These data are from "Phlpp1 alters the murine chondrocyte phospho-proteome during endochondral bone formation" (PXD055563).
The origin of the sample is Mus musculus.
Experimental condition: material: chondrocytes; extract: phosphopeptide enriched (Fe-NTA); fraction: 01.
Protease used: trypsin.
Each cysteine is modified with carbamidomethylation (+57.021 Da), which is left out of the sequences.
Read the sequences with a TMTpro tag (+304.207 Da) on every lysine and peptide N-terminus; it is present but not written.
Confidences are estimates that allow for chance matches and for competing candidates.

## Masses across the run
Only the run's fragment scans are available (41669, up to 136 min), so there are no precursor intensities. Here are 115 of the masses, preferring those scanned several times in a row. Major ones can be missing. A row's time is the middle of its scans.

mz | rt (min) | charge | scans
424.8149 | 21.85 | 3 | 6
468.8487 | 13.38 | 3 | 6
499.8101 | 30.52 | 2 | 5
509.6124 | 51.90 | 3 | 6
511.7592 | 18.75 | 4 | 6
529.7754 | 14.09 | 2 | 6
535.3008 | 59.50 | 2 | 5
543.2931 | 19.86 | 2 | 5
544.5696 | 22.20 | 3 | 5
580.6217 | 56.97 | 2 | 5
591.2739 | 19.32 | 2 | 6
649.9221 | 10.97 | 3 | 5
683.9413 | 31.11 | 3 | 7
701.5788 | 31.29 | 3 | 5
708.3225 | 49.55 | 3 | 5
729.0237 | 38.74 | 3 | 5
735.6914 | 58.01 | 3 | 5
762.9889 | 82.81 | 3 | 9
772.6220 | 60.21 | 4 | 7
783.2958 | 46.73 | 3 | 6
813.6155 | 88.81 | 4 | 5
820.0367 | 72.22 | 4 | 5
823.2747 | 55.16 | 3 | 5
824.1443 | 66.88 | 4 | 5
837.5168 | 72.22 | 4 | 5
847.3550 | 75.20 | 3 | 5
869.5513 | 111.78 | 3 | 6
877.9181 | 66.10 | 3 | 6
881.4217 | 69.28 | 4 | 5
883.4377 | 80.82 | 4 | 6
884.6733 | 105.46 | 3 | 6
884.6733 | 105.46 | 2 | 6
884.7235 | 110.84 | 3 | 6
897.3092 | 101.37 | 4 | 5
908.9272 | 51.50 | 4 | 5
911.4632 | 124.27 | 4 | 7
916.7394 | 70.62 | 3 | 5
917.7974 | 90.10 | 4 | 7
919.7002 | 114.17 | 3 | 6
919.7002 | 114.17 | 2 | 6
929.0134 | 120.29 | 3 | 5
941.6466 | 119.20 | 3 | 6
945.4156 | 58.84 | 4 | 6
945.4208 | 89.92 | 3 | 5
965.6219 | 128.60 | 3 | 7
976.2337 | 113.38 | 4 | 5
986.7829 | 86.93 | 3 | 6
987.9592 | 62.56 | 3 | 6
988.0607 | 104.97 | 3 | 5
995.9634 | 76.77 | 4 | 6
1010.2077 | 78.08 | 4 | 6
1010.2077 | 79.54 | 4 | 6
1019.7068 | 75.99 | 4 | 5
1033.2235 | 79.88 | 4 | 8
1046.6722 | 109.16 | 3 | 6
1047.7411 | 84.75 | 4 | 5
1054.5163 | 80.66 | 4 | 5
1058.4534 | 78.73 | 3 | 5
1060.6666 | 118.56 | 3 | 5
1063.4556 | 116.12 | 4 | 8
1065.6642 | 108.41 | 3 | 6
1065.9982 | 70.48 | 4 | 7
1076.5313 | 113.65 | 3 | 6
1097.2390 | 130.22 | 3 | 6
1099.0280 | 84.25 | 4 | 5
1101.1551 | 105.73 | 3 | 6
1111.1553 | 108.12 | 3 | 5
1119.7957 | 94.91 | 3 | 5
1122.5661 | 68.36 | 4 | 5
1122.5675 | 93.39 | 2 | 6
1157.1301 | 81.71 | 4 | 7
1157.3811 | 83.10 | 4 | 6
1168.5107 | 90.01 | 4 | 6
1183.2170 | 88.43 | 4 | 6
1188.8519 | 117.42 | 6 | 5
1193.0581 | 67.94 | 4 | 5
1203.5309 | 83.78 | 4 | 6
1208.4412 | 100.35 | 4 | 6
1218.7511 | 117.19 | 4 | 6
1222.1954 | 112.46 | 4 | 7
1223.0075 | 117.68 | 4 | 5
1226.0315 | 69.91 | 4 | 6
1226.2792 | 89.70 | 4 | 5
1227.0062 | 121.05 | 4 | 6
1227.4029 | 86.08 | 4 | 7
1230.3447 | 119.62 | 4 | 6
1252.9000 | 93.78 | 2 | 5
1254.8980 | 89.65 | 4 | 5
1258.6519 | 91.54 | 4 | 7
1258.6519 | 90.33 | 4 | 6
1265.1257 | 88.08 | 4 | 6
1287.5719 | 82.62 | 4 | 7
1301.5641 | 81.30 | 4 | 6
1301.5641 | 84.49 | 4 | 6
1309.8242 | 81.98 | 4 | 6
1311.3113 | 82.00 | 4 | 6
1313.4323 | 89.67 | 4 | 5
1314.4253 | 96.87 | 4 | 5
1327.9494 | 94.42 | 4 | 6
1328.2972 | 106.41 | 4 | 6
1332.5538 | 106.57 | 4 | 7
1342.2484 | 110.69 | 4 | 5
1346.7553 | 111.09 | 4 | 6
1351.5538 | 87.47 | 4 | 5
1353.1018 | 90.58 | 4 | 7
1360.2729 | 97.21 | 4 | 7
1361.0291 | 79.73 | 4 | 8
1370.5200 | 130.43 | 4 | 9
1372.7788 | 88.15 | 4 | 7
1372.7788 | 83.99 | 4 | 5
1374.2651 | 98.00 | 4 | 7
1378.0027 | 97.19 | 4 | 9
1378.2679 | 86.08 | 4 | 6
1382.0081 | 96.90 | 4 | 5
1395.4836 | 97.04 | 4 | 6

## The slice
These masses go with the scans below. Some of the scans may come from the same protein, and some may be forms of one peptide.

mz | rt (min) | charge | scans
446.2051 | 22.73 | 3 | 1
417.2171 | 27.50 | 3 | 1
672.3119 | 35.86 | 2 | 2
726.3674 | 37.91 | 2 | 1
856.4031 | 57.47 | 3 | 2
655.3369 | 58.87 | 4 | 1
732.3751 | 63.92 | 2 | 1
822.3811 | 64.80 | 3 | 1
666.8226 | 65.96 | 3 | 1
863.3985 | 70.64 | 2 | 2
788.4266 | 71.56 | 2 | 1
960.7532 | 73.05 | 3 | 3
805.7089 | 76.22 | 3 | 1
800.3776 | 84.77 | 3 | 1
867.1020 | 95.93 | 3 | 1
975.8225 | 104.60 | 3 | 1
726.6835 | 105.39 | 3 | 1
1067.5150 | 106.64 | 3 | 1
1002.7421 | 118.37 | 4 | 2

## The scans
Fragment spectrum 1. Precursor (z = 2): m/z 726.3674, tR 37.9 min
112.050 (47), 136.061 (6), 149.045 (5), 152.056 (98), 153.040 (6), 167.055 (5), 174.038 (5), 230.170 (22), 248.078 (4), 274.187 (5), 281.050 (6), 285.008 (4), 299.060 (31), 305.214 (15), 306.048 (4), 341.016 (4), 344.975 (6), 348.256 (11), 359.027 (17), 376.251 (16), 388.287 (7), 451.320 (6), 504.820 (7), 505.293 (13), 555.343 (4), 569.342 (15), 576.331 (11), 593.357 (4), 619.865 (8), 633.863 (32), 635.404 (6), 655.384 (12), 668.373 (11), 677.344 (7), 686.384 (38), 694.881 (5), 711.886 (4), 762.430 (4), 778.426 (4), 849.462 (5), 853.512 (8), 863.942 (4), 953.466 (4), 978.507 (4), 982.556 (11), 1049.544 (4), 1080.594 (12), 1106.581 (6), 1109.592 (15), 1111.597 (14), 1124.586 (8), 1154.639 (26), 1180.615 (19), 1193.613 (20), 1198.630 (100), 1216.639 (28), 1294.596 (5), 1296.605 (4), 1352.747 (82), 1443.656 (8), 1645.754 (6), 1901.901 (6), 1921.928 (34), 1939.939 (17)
Matched peaks: none
Interpretation: no confident match

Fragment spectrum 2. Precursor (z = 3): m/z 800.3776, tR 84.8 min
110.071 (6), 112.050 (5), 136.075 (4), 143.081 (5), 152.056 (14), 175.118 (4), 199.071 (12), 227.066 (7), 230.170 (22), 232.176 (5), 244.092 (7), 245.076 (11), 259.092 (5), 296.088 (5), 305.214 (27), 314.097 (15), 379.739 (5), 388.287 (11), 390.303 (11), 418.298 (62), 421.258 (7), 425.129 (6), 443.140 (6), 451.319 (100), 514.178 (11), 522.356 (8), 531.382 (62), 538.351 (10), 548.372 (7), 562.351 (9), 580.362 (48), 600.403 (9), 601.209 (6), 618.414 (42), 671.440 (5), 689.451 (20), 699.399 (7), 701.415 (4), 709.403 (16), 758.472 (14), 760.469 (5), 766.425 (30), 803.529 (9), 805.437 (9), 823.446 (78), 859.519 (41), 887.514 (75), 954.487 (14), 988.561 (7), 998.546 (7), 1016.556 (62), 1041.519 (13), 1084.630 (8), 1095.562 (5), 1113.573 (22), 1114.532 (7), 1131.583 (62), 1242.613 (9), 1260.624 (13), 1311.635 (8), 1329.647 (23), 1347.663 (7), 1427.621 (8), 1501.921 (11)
Matched peaks:
  227.07 internal ED-18
  244.09 internal GGE
  245.08 internal ED
  259.09 internal EE
  305.21 cleaved tag
  390.30 a1
  418.30 b1
  451.32 y1
  531.38 b2
  562.35 y2-18
  580.36 y2
  600.40 b3-18
  618.41 b3
  671.44 b4-18
  689.45 b4
  709.40 y3
  758.47 b5-98
  766.43 y4
  805.44 y5-18
  823.45 y5
  887.51 b6-98
  954.49 y6
  1016.56 b7-98
  1041.52 y7
  1114.53 b7
  1131.58 b8-98
  1260.62 b9-98
  1347.66 b10-98
  1427.62 b10-18
Interpretation: LLSAS(+79.97)EEDESMGGEEK (secure, 99%)

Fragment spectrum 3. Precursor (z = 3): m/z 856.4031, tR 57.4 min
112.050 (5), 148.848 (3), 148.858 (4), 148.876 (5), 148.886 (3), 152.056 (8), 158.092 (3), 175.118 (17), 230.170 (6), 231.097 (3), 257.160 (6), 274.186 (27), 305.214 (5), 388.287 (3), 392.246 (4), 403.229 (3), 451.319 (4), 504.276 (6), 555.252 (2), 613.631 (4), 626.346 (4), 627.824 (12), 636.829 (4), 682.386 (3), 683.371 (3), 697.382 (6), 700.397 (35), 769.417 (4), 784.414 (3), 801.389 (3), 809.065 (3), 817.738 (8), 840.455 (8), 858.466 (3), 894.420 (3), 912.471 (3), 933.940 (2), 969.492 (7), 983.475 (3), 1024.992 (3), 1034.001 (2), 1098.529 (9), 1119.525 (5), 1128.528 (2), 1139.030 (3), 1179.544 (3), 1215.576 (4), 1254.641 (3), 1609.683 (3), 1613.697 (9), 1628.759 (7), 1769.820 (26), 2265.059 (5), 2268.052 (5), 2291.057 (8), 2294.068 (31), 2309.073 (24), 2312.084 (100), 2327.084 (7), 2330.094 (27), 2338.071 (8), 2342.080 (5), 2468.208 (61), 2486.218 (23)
Matched peaks:
  158.09 y1-17
  175.12 y1
  257.16 y2-17
  274.19 y2
  305.21 cleaved tag
  392.25 b1
  403.23 y3
  504.28 y4
  626.35 b3
  627.82 y11-98(2+)
  682.39 y6-18
  683.37 y6-17
  697.38 b4
  700.40 y6
  769.42 y7-98
  784.41 b5
  840.46 y8-98
  912.47 b6
  933.94 b15-98(2+)
  969.49 y9-98
  983.48 b16-98(2+)
  1034.00 b17-98(2+)
  1098.53 y10-98
  1215.58 b9
  1254.64 y11-98
  1769.82 b14-98
Interpretation: SFSASQSTDREEAS(+79.97)PVTEVR (secure, 99%)

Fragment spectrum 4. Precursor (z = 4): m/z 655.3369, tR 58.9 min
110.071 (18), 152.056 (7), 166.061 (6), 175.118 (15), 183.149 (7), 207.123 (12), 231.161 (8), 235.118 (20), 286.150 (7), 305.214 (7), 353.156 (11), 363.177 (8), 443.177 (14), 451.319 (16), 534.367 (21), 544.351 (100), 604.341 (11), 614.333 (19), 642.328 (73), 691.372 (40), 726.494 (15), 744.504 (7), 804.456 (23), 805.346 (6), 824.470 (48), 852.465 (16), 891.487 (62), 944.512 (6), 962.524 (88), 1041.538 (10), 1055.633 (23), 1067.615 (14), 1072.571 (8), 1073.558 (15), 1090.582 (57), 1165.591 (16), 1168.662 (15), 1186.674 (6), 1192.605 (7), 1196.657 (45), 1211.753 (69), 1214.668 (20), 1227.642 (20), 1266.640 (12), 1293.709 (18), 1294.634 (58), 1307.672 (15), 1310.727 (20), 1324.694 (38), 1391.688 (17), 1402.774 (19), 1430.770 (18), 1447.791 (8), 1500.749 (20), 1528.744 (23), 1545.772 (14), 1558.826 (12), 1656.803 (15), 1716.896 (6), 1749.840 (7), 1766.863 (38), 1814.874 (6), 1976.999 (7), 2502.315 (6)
Matched peaks:
  110.07 immonium H
  175.12 y1
  207.12 internal PH-28
  231.16 b1(2+)
  235.12 internal PH
  286.15 y2-17
  305.21 cleaved tag
  363.18 internal PHQ
  443.18 internal PSEE
  544.35 b2-98
  604.34 y5
  642.33 b2
  691.37 y6
  804.46 y7
  824.47 a4
  852.47 b4
  891.49 y8
  944.51 y9-18
  962.52 y9
  1067.62 b7-98
  1072.57 y10-18
  1073.56 y10-17
  1090.58 y10
  1165.59 b7
  1196.66 b8-98
  1227.64 y11
  1266.64 a8
  1293.71 b9-98
  1294.63 b8
  1307.67 y12-17
  1324.69 y12
  1391.69 b9
  1430.77 b10-98
  1500.75 a10
  1528.74 b10
  1558.83 b11-98
  1656.80 b11
  1716.90 b13-98
  1749.84 y16-17
  1766.86 y16
  1814.87 b13
  1977.00 y18
Interpretation: RT(+79.97)PLPSEEPHQASLSSTLQR (secure, 99%)

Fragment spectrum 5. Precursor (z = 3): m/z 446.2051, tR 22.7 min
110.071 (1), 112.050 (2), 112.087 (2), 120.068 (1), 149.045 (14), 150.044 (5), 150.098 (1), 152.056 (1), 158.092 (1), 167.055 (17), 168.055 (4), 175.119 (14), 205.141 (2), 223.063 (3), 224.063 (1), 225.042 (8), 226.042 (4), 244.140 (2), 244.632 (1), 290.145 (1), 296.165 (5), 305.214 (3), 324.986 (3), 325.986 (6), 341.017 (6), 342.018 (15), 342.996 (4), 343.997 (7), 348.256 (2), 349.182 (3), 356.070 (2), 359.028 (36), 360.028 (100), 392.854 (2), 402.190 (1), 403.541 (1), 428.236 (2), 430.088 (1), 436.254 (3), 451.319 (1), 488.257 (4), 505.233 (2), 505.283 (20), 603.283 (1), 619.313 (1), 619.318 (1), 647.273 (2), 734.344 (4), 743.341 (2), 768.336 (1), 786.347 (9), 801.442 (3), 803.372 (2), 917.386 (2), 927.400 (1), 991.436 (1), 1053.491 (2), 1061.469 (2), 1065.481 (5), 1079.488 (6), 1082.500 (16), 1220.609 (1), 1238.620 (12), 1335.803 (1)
Matched peaks:
  112.09 immonium R-17
  158.09 y1-17
  175.12 y1
  305.21 cleaved tag
  402.19 y8-98(2+)
  436.25 b1
  505.28 b2-98
  734.34 y7
  803.37 y8-98
Interpretation: MS(+79.97)GDSSGRR (outside chance, 20%); else MSGDS(+79.97)SGRR (outside chance, 10%); else MSGDSS(+79.97)GRR (outside chance, 10%)
Same sequence; the site is what is uncertain.

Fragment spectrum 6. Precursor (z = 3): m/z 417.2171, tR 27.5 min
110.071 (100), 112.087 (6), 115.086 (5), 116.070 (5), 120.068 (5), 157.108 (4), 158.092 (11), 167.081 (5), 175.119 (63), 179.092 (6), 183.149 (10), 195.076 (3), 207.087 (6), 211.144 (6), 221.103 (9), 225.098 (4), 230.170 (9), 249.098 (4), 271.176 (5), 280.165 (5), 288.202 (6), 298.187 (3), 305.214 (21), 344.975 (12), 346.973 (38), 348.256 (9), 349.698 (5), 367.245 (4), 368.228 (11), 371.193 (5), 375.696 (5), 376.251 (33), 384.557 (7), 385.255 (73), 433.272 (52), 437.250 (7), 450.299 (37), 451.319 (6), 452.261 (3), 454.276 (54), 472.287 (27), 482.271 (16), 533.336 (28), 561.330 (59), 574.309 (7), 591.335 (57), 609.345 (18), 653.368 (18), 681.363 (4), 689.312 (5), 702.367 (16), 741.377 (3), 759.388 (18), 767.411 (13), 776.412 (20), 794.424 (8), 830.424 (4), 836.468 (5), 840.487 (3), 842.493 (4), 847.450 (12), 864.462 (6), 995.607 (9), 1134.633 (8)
Matched peaks:
  110.07 immonium H
  112.09 immonium R-17
  157.11 y1-18
  158.09 y1-17
  175.12 y1
  183.15 internal PL-28
  211.14 internal PL
  271.18 y2-17
  288.20 y2
  305.21 cleaved tag
  348.26 a1
  349.70 b4(2+)
  367.25 y3-18
  368.23 y3-17
  376.25 b1
  384.56 precursor-98(3+)
  385.26 y3
  433.27 b2
  454.28 y4-98
  533.34 a3
  561.33 b3
  591.34 y5-98
  681.36 b4-17
  689.31 y5
  767.41 b5-98
  776.41 y7-98
  864.46 b6-98
Interpretation: AGQHS(+79.97)PLR (secure, 99%)

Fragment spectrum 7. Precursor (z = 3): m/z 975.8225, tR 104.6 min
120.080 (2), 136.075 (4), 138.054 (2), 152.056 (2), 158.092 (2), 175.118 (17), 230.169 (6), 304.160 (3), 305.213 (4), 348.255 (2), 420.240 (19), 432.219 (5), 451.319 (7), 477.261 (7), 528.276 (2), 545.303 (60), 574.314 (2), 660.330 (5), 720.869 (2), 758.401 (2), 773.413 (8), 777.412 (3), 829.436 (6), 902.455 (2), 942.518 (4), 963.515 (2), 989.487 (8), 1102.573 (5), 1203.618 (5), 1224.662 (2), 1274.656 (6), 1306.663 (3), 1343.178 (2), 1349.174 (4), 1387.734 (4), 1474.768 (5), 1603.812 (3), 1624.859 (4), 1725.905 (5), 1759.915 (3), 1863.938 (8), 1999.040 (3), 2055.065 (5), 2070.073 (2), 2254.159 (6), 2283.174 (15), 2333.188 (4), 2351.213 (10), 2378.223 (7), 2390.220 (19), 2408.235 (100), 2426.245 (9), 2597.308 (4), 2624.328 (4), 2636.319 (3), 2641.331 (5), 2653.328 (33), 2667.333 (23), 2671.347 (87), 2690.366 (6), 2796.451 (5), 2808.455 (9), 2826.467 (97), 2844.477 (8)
Matched peaks:
  158.09 y1-17
  175.12 y1
  304.16 y2
  305.21 cleaved tag
  420.24 b1
  432.22 y4
  477.26 b2
  528.28 y5-17
  545.30 y5
  574.31 b3
  660.33 y6
  720.87 b12-98(2+)
  758.40 b5
  773.41 y7
  777.41 b13-98(2+)
  829.44 b6
  902.46 y8
  942.52 b7
  963.52 b17-98(2+)
  989.49 y9
  1102.57 y10
  1203.62 y11
  1224.66 b10-98
  1274.66 y12
  1387.73 y13
  1474.77 y14
  1603.81 y15
  1624.86 b14-98
  1725.91 b15-98
  1759.92 y16
  1999.04 y19-98
  2055.07 b18-98
  2070.07 y20-98
  2254.16 y22-98
  2283.17 b20-98
  2351.21 y23-98
  2408.24 y24-98
Interpretation: DGPPSALGS(+79.97)RESLATLSELDLGAER (secure, 99%)

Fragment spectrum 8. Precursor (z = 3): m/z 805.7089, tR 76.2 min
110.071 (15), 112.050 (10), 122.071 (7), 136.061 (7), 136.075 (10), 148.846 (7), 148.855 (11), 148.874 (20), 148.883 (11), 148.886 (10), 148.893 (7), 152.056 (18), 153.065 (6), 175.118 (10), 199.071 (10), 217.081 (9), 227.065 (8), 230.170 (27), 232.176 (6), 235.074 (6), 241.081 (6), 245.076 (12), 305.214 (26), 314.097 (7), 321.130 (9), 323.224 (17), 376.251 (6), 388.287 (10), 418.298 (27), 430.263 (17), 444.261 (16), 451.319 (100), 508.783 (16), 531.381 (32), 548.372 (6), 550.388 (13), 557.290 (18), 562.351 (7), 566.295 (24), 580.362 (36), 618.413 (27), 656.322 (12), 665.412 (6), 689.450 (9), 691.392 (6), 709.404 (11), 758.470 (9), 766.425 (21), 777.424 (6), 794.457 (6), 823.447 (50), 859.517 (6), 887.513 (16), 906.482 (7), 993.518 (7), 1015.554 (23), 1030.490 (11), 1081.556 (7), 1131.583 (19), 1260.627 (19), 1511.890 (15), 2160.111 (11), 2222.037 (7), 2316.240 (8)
Against scan 2, this peptide measures about 15.99 Da heavier. Recurring here: scan 2's b2, b3, b4, y1, y2, y3, y4 and y5.
Matched peaks:
  199.07 internal ES-18
  217.08 internal ES
  227.07 internal ED-18
  235.07 internal SM(+15.99)
  245.08 internal ED
  305.21 cleaved tag
  418.30 b1
  451.32 y1
  531.38 b2
  562.35 y2-18
  580.36 y2
  618.41 b3
  689.45 b4
  691.39 y3-18
  709.40 y3
  758.47 b5-98
  766.43 y4
  823.45 y5
  887.51 b6-98
  906.48 y6-64
  993.52 y7-64
  1131.58 b8-98
  1260.63 b9-98
Interpretation: LLSAS(+79.97)EEDESM(+15.99)GGEEK (secure, 99%)

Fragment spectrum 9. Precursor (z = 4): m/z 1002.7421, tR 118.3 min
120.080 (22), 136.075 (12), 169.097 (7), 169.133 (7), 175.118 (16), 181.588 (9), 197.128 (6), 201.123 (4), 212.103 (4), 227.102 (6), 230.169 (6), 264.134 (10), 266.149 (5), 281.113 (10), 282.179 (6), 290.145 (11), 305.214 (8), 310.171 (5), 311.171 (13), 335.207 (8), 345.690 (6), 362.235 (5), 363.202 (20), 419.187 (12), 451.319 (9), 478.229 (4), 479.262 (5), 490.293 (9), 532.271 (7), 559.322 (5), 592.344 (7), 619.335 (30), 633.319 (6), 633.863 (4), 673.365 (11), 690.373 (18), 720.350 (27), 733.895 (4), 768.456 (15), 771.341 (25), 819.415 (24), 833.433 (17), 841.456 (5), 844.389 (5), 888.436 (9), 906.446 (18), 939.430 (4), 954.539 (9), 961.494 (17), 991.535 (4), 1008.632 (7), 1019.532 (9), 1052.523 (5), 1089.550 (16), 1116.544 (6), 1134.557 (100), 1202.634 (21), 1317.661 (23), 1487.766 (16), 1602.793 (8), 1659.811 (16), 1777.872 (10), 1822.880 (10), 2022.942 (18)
Matched peaks:
  136.08 immonium Y
  169.10 internal PA
  169.13 internal VP-28
  175.12 y1
  197.13 internal VP
  201.12 internal SL
  212.10 internal NP
  282.18 internal PAL
  290.15 y2
  305.21 cleaved tag
  311.17 internal PVN
  362.24 b1
  419.19 y3
  479.26 internal PVNPA
  490.29 b2
  532.27 y4
  592.34 internal PVNPAL
  619.34 b3
  633.32 y5
  690.37 b4
  720.35 y6
  819.42 b5
  833.43 y7
  888.44 b6-18
  906.45 b6
  961.49 y8
  991.54 a7
  1019.53 b7
  1089.55 y9
  1116.54 b8-18
  1134.56 b8
  1202.63 y10
  1317.66 y11
  1487.77 y13
  1602.79 y14
  1659.81 y15
Interpretation: GQEAESLDPPSVPVNPALY(+79.97)GN(+0.98)GLDLQQLSTIEDR (probable, 90%)

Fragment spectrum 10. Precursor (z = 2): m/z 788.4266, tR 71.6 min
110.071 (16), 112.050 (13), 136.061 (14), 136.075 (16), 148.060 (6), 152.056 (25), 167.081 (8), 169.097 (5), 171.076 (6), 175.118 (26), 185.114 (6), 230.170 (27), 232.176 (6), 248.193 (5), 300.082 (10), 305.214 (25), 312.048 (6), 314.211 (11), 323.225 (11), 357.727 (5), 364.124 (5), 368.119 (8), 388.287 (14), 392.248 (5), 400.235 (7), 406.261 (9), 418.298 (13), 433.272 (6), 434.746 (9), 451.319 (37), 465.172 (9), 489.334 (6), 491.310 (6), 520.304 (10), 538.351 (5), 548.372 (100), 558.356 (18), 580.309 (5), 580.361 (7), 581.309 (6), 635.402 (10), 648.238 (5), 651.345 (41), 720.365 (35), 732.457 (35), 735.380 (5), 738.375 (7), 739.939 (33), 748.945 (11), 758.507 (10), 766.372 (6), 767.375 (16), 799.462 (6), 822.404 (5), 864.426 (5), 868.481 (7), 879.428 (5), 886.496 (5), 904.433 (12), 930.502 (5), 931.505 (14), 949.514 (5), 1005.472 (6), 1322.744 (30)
Matched peaks:
  305.21 cleaved tag
  406.26 b1
  451.32 y1
  520.30 b2
  548.37 y2
  651.35 b3
  720.37 b4-98
  758.51 y4
  930.50 b6-98
Interpretation: TNMS(+79.97)PIPK (secure, 99%)

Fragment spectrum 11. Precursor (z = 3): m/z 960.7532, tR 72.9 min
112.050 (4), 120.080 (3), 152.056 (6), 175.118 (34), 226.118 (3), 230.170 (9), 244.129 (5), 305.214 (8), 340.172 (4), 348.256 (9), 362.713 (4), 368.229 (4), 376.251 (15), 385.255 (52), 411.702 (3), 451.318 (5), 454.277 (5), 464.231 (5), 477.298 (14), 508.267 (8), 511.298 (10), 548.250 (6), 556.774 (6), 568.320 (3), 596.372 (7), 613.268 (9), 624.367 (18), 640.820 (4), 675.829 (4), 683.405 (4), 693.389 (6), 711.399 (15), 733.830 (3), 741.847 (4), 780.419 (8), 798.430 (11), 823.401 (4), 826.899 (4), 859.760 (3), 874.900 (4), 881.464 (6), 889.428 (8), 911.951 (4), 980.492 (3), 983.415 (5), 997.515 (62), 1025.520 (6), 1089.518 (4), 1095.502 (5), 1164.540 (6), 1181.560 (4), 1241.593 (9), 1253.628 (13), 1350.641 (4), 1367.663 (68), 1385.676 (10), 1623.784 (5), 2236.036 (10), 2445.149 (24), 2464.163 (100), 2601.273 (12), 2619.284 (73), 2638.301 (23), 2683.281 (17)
Matched peaks:
  120.08 immonium F
  175.12 y1
  305.21 cleaved tag
  348.26 a1
  362.71 y7-98(2+)
  368.23 y3-17
  376.25 b1
  385.26 y3
  411.70 y7(2+)
  454.28 y4-98
  477.30 b2
  511.30 y5-98
  548.25 y10(2+)
  556.77 y11-98(2+)
  596.37 a3
  624.37 b3
  683.41 a4
  693.39 b4-18
  711.40 b4
  780.42 b5-18
  798.43 b5
  881.46 b6-64
  997.52 y10-98
  1095.50 y10
  1385.68 y14-98
Interpretation: ATFSSM(+15.99)S(+79.97)GLDSVSDSGEGRGS(+79.97)PLR (uncertain, 60%); else ATFSSM(+15.99)SGLDS(+79.97)VSDSGEGRGS(+79.97)PLR (outside chance, 20%); else ATFSSM(+15.99)SGLDSVS(+79.97)DSGEGRGS(+79.97)PLR (outside chance, 10%); else ATFSS(+79.97)M(+15.99)SGLDSVSDSGEGRGS(+79.97)PLR (outside chance, 10%)
Same sequence; the site is what is uncertain.

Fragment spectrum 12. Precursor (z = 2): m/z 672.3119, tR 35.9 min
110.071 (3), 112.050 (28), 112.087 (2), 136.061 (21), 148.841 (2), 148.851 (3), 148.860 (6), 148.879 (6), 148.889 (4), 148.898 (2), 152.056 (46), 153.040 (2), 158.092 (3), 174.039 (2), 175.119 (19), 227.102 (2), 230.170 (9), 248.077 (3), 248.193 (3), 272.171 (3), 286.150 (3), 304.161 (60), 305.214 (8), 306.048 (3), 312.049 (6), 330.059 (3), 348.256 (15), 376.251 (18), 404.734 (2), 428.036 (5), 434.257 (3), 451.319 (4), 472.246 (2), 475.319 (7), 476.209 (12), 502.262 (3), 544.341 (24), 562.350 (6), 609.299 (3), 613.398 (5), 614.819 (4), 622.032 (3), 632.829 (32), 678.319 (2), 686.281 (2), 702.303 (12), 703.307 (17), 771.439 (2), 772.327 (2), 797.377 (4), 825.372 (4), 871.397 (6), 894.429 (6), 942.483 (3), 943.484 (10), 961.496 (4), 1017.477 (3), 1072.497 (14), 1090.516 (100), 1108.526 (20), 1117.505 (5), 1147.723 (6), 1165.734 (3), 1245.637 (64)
Matched peaks:
  112.09 immonium R-17
  158.09 y1-17
  175.12 y1
  286.15 y2-18
  304.16 y2
  305.21 cleaved tag
  348.26 a1
  376.25 b1
  475.32 b2
  476.21 y4
  544.34 b3-98
  702.30 y6
  942.48 b7-98
Interpretation: AVS(+79.97)PEGDER (secure, 99%)

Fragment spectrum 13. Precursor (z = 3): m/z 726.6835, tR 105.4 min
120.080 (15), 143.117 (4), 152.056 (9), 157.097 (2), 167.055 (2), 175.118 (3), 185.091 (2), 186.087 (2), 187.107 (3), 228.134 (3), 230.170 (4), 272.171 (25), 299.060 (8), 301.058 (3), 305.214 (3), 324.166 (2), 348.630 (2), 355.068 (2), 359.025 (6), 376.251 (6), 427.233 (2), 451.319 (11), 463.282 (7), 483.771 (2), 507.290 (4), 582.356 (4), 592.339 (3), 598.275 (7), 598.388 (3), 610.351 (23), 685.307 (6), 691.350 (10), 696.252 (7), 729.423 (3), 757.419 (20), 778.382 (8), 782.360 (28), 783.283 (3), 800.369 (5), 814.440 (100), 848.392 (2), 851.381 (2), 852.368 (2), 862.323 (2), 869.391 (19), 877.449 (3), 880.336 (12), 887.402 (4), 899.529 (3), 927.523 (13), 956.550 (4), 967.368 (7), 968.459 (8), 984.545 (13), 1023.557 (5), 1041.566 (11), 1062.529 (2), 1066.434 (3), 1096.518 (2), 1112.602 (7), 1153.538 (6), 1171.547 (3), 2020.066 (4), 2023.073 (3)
Matched peaks:
  120.08 immonium F
  157.10 internal SP-28
  175.12 y1
  185.09 internal SP
  186.09 internal GGA
  187.11 internal VS
  228.13 internal GIG
  272.17 y2
  305.21 cleaved tag
  348.63 y5(2+)
  376.25 b1
  463.28 b2
  582.36 a3
  592.34 b3-18
  598.28 y5-98
  610.35 b3
  685.31 y6-98
  696.25 y5
  729.42 a4
  757.42 b4
  782.36 y7-98
  783.28 y6
  814.44 b5
  862.32 y7-18
  869.39 y8-98
  880.34 y7
  899.53 a6
  927.52 b6
  956.55 a7
  967.37 y8
  968.46 y9-98
  984.55 b7
  1023.56 b8-18
  1041.57 b8
  1066.43 y9
  1096.52 y11-98
  1112.60 b9
  1153.54 y12-98
Interpretation: ASFFGIGGAVSPSPCS(+79.97)PR (secure, 99%)

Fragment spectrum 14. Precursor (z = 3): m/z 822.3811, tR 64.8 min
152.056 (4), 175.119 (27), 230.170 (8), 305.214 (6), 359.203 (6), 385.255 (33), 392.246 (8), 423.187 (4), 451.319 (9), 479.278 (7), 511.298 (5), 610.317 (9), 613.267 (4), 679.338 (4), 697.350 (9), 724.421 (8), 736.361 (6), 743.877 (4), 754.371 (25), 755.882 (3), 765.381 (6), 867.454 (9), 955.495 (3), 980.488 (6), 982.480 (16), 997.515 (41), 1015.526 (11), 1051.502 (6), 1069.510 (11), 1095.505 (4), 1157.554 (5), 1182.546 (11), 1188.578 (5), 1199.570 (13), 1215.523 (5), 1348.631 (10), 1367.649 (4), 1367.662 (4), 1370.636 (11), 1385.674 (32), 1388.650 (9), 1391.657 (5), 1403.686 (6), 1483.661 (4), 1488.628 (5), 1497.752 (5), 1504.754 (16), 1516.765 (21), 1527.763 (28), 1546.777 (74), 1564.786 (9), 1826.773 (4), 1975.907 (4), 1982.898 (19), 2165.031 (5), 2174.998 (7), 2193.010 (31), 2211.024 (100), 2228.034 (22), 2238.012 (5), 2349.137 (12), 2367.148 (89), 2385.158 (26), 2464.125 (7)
Matched peaks:
  175.12 y1
  305.21 cleaved tag
  385.26 y3
  392.25 b1
  479.28 b2
  511.30 y5-98
  610.32 b3
  679.34 b4-18
  697.35 b4
  724.42 y7-98
  736.36 b5-18
  754.37 b5
  765.38 y6
  867.45 b6
  982.48 b7
  997.52 y10-98
  1051.50 b8-18
  1069.51 b8
  1199.57 y12-98
  1370.64 b11
  1385.67 y14-98
  1483.66 y14
  1975.91 y20-98
  1982.90 b18-98
Interpretation: SSMSGLDSVSDSGEGRGS(+79.97)PLR (secure, 99%)

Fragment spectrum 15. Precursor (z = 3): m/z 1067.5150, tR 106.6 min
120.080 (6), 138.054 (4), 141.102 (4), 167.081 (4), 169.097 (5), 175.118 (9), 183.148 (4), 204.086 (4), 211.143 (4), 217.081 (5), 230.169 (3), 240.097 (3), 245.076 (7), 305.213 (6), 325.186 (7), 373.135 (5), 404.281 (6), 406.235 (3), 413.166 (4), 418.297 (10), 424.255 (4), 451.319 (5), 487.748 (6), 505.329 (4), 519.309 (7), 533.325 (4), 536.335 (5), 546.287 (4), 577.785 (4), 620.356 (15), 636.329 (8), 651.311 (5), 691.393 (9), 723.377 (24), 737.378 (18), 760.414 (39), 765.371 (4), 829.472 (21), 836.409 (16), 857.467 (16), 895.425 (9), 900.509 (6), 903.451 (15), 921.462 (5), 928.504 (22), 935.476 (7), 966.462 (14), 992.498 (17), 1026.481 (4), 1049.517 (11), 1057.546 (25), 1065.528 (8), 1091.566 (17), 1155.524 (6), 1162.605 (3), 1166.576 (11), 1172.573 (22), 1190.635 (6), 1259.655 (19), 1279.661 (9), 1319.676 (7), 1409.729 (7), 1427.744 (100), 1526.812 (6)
Matched peaks:
  120.08 immonium F
  141.10 internal PA-28
  169.10 internal PA
  175.12 y1
  183.15 internal PL-28
  211.14 internal PL
  217.08 internal ED-28
  245.08 internal ED
  305.21 cleaved tag
  325.19 internal PLN
  373.14 internal DEQ
  413.17 internal PAED
  418.30 b1
  424.26 internal PLNV
  505.33 b2
  620.36 b3
  636.33 y6
  691.39 b4
  760.41 b5-98
  765.37 y7
  836.41 y8
  857.47 b6-98
  928.50 b7-98
  935.48 y9
  1026.48 b7
  1049.52 y10
  1057.55 b8-98
  1155.52 b8
  1162.61 y11
  1172.57 b9-98
  1259.66 y12
  1409.73 y14-18
  1427.74 y14
  1526.81 y15
Interpretation: LSDAS(+79.97)PAEDEQFVPAPLNVAETSSSVR (secure, 99%)

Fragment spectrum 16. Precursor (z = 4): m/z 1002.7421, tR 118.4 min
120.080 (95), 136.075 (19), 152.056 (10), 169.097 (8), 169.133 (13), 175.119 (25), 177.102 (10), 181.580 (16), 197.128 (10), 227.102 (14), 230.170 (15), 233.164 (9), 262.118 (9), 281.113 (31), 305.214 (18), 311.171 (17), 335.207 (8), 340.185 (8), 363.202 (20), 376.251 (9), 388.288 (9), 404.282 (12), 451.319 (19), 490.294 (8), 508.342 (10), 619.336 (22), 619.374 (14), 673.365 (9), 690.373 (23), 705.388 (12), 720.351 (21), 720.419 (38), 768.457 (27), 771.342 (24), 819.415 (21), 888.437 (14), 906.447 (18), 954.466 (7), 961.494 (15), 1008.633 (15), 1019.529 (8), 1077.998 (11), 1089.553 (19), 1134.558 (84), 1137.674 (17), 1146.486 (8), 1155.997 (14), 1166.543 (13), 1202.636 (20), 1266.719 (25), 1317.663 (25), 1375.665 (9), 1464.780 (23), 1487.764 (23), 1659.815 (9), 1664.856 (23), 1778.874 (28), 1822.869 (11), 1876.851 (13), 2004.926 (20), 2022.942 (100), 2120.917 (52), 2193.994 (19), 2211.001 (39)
The same precursor as scan 9 and at about the same time. Shared peaks include that scan's y1, y6, y8, y9, y10, y11, y13 and y15.
Matched peaks:
  136.08 immonium Y
  175.12 y1
  305.21 cleaved tag
  311.17 internal PVN
  490.29 b2
  619.34 b3
  690.37 b4
  720.35 y6
  819.42 b5
  888.44 b6-18
  906.45 b6
  961.49 y8
  1019.53 b7
  1089.55 y9
  1134.56 b8
  1202.64 y10
  1317.66 y11
  1487.76 y13
  1659.82 y15
Interpretation: GQEAESLDPPSVPVNPALY(+79.97)GN(+0.98)GLDLQQLSTIEDR (probable, 90%)

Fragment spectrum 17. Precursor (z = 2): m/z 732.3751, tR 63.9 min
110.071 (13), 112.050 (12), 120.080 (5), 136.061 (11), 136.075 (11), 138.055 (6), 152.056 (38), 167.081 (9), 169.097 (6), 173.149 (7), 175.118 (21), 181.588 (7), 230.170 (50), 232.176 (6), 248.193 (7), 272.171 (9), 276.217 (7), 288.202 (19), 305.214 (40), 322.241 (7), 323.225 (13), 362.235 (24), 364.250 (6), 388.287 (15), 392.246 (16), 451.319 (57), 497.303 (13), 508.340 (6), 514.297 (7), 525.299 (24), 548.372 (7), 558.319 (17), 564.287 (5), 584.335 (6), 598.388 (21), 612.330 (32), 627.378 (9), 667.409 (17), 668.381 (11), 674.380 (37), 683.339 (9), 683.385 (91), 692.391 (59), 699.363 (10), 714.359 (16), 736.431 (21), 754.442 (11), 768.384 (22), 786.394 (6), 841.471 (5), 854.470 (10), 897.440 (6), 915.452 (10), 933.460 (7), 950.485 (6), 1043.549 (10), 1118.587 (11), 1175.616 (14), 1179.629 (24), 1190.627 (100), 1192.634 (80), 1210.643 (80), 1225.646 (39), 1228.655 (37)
Matched peaks:
  120.08 immonium F
  136.08 immonium Y
  305.21 cleaved tag
  362.24 b1
  451.32 y1
  497.30 a2
  525.30 b2
  584.34 a3
  598.39 y2
  612.33 b3
  667.41 y3-98
  683.39 precursor-98(2+)
  699.36 b4
  754.44 y4-98
  768.38 b5-98
  841.47 y5-98
  915.45 b6-98
Interpretation: GYSSS(+79.97)FK (secure, 98%)

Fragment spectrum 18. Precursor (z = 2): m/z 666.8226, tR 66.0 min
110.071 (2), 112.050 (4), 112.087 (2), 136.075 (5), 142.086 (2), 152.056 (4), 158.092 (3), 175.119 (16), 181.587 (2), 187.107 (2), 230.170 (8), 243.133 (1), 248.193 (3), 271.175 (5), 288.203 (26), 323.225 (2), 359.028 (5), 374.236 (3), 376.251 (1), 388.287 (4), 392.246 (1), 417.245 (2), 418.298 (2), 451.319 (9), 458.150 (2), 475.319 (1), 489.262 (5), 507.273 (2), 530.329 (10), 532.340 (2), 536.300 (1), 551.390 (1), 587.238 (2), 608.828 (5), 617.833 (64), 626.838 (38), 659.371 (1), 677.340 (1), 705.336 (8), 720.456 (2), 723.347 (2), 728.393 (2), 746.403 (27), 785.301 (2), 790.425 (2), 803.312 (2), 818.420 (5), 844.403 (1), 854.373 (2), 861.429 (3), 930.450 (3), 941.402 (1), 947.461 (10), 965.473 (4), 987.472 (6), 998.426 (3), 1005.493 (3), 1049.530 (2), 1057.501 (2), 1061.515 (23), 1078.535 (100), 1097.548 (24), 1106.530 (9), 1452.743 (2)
Matched peaks:
  112.09 immonium R-17
  158.09 y1-17
  175.12 y1
  271.18 y2-17
  288.20 y2
  417.25 y3
  489.26 b2-98
  530.33 y4
  587.24 b2
  617.83 precursor-98(2+)
  659.37 y5
  705.34 b4-98
  728.39 y6-18
  746.40 y6
  785.30 b4-18
  803.31 b4
  818.42 b5-98
  844.40 y7-17
  861.43 y7
  947.46 b6-98
Interpretation: S(+79.97)DSELELR (secure, 99%)

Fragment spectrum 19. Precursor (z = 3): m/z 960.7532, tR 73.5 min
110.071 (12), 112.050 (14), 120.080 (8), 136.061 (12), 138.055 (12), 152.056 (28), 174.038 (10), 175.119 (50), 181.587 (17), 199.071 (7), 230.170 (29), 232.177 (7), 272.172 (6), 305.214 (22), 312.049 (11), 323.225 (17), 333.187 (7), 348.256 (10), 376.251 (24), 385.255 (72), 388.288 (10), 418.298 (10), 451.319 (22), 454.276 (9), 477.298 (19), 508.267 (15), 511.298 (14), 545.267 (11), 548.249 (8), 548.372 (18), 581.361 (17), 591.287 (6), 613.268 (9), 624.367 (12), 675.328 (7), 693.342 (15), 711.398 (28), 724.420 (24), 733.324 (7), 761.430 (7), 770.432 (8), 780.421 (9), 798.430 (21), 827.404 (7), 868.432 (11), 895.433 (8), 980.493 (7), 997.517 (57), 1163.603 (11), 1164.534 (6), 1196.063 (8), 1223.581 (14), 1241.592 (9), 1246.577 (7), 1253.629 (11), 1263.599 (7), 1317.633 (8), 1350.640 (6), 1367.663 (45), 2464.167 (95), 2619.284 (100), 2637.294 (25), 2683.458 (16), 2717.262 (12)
Matched peaks:
  120.08 immonium F
  175.12 y1
  305.21 cleaved tag
  348.26 a1
  376.25 b1
  385.26 y3
  454.28 y4-98
  477.30 b2
  511.30 y5-98
  548.25 y10(2+)
  624.37 b3
  711.40 b4
  724.42 y7-98
  733.32 y14-98(2+)
  770.43 a5
  780.42 b5-18
  798.43 b5
  997.52 y10-98
  1253.63 b10-64
  1317.63 b10
Interpretation: ATFSSM(+15.99)SGLDS(+79.97)VSDSGEGRGS(+79.97)PLR (uncertain, 55%); else ATFSSM(+15.99)SGLDSVS(+79.97)DSGEGRGS(+79.97)PLR (uncertain, 40%)
Same sequence; the site is what is uncertain.

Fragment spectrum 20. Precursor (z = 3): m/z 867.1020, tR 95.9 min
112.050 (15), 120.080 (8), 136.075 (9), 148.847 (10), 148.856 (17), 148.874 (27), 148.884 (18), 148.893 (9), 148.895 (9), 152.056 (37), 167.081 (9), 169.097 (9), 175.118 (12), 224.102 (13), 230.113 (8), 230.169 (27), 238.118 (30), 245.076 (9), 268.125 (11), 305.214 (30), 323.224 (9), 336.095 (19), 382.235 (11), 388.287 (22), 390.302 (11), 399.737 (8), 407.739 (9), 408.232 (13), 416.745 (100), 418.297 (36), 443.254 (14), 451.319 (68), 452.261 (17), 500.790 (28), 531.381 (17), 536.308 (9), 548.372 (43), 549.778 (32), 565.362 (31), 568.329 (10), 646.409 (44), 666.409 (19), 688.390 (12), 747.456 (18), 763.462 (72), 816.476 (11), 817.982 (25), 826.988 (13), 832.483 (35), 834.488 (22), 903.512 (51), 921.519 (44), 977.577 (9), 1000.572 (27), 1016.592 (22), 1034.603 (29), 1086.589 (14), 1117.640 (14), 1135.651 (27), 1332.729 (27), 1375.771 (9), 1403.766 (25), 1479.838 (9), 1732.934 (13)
Matched peaks:
  169.10 internal AP
  230.11 internal TQ
  305.21 cleaved tag
  336.10 internal S(+79.97)AP
  382.24 y4(2+)
  390.30 a1
  416.75 y5-98(2+)
  418.30 b1
  451.32 y1
  452.26 y6-98(2+)
  500.79 y7-98(2+)
  531.38 b2
  536.31 y8-98(2+)
  549.78 y7(2+)
  565.36 y2
  646.41 b3
  666.41 y3
  747.46 b4
  763.46 y4
  816.48 b5-18
  832.48 y5-98
  834.49 b5
  903.51 b6-18
  921.52 b6
  1000.57 y7-98
  1016.59 b7-18
  1034.60 b7
  1117.64 b8-18
  1135.65 b8
  1332.73 b10-98
  1403.77 b11-98
Interpretation: ILDTSSLTQS(+79.97)APAS(+79.97)PTNK (secure, 99%)

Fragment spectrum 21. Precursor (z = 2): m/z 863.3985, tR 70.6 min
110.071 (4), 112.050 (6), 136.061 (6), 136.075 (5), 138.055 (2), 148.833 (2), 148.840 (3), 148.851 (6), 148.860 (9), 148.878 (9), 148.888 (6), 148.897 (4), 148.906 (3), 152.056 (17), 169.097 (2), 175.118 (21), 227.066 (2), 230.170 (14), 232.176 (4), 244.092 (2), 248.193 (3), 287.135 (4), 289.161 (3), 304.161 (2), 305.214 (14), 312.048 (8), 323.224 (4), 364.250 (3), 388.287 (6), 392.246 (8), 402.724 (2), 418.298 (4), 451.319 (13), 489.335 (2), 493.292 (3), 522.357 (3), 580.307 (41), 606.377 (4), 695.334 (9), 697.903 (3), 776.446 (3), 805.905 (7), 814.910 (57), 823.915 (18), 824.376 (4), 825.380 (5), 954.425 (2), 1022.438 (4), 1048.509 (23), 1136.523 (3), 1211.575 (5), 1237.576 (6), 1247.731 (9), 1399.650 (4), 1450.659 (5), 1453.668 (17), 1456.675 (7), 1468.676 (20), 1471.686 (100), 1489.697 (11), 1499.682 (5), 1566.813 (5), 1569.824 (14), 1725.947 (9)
Matched peaks:
  136.08 immonium Y
  175.12 y1
  287.14 y2-17
  304.16 y2
  305.21 cleaved tag
  364.25 a1
  392.25 b1
  493.29 b2
  580.31 y4
  606.38 b3
  695.33 y5
  824.38 y6
  825.38 y6+i
  1022.44 y8-98
  1048.51 b7-98
  1211.58 b8-98
Interpretation: STLS(+79.97)EEDYIER (secure, 99%)

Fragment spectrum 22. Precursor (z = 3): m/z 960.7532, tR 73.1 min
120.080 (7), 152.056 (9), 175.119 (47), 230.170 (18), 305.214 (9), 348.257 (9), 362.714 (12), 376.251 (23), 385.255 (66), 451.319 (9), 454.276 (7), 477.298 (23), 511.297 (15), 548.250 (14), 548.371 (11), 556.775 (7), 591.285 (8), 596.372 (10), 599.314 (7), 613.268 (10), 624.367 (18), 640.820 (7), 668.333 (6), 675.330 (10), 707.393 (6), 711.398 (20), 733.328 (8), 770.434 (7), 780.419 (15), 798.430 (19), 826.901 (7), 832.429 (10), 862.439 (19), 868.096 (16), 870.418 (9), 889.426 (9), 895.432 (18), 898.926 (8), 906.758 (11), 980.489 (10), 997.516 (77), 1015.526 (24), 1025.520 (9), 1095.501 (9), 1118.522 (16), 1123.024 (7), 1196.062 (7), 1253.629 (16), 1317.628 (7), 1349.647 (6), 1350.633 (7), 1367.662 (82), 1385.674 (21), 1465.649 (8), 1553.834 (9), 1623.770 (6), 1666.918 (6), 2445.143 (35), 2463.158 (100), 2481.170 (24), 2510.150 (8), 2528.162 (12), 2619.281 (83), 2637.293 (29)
Matched peaks:
  120.08 immonium F
  175.12 y1
  305.21 cleaved tag
  348.26 a1
  362.71 y7-98(2+)
  376.25 b1
  385.26 y3
  454.28 y4-98
  477.30 b2
  511.30 y5-98
  548.25 y10(2+)
  556.78 y11-98(2+)
  596.37 a3
  624.37 b3
  711.40 b4
  733.33 y14-98(2+)
  770.43 a5
  780.42 b5-18
  798.43 b5
  997.52 y10-98
  1025.52 b8-64
  1095.50 y10
  1253.63 b10-64
  1317.63 b10
  1465.65 y14-98
Interpretation: ATFSSM(+15.99)SGLDSVS(+79.97)DSGEGRGS(+79.97)PLR (uncertain, 50%); else ATFSSM(+15.99)SGLDS(+79.97)VSDSGEGRGS(+79.97)PLR (uncertain, 45%); else ATFSSM(+15.99)S(+79.97)GLDSVSDSGEGRGS(+79.97)PLR (outside chance, 5%)
Same sequence; the site is what is uncertain.

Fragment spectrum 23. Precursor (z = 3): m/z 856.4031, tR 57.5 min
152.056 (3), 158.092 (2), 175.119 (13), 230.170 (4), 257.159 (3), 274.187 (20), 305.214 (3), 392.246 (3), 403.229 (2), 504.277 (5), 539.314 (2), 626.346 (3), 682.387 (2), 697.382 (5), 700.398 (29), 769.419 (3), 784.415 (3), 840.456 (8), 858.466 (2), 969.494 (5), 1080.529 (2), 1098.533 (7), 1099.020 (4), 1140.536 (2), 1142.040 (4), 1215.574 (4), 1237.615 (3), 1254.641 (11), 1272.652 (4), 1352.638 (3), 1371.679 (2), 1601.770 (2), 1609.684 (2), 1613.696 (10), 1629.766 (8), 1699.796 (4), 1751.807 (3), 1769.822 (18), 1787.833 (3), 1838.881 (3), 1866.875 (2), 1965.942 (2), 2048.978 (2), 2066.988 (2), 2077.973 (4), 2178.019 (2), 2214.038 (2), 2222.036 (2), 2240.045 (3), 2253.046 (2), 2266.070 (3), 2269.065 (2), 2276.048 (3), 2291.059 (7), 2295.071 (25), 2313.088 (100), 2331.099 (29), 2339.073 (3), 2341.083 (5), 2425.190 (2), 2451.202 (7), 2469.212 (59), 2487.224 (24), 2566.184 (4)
The same precursor as scan 3 and at about the same time. Shared peaks include that scan's b4, b5, b9, y1, y2, y3, y4 and y6.
Matched peaks:
  158.09 y1-17
  175.12 y1
  257.16 y2-17
  274.19 y2
  305.21 cleaved tag
  392.25 b1
  403.23 y3
  504.28 y4
  539.31 b2
  626.35 b3
  682.39 y6-18
  697.38 b4
  700.40 y6
  769.42 y7-98
  784.42 b5
  840.46 y8-98
  969.49 y9-98
  1098.53 y10-98
  1215.57 b9
  1254.64 y11-98
  1371.68 b10
  1601.77 a12
  1629.77 b12
  1769.82 b14-98
  1866.88 b15-98
  1965.94 b16-98
  2066.99 b17-98
  2077.97 y19-98
Interpretation: SFSASQSTDREEAS(+79.97)PVTEVR (secure, 99%)

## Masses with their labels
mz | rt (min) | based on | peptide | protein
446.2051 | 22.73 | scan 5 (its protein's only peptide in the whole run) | MS(+79.97)GDSSGRR (only a guess) | Nsmce4a, if the peptide is right (rests on one peptide)
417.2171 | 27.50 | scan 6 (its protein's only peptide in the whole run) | AGQHS(+79.97)PLR | Senp3 (rests on one peptide)
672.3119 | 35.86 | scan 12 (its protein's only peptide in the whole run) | AVS(+79.97)PEGDER | Arhgap32 (rests on one peptide)
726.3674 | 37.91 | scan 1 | no label | -
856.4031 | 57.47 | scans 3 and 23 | SFSASQSTDREEAS(+79.97)PVTEVR | Zbtb21
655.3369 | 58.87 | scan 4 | RT(+79.97)PLPSEEPHQASLSSTLQR | Lmo7
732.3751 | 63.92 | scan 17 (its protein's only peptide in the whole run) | GYSSS(+79.97)FK | Sowahc (rests on one peptide)
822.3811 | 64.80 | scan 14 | SSMSGLDSVSDSGEGRGS(+79.97)PLR | Lmo7
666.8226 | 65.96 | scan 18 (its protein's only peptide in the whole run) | S(+79.97)DSELELR | Lpin3 (rests on one peptide)
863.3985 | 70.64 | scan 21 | STLS(+79.97)EEDYIER | Bnip3
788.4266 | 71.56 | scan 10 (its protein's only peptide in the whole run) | TNMS(+79.97)PIPK | Nfx1 (rests on one peptide)
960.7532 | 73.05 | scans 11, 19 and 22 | ATFSSM(+15.99)S(+79.97)GLDSVSDSGEGRGS(+79.97)PLR (site uncertain) | Lmo7
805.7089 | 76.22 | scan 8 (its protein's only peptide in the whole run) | LLSAS(+79.97)EEDESM(+15.99)GGEEK | Brwd3 (rests on one peptide)
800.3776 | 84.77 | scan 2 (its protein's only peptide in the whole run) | LLSAS(+79.97)EEDESMGGEEK | Brwd3 (rests on one peptide)
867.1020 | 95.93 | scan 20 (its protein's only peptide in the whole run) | ILDTSSLTQS(+79.97)APAS(+79.97)PTNK | Rptor (rests on one peptide)
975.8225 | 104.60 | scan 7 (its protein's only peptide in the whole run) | DGPPSALGS(+79.97)RESLATLSELDLGAER | Rasal3 (rests on one peptide)
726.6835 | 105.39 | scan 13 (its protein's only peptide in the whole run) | ASFFGIGGAVSPSPCS(+79.97)PR | Nek1 (rests on one peptide)
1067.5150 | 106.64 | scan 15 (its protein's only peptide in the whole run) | LSDAS(+79.97)PAEDEQFVPAPLNVAETSSSVR | Ktn1 (rests on one peptide)
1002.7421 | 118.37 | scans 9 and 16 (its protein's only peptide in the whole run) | GQEAESLDPPSVPVNPALY(+79.97)GN(+0.98)GLDLQQLSTIEDR | Med13l (rests on one peptide)

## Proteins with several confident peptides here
- Scans 4, 11, 14, 19 and 22: 3 peptides of LIM domain only 7 (Lmo7, A0AAQ4VMW3). These scans cover residues 849-868 and 1000-1023 of its 1713 residues.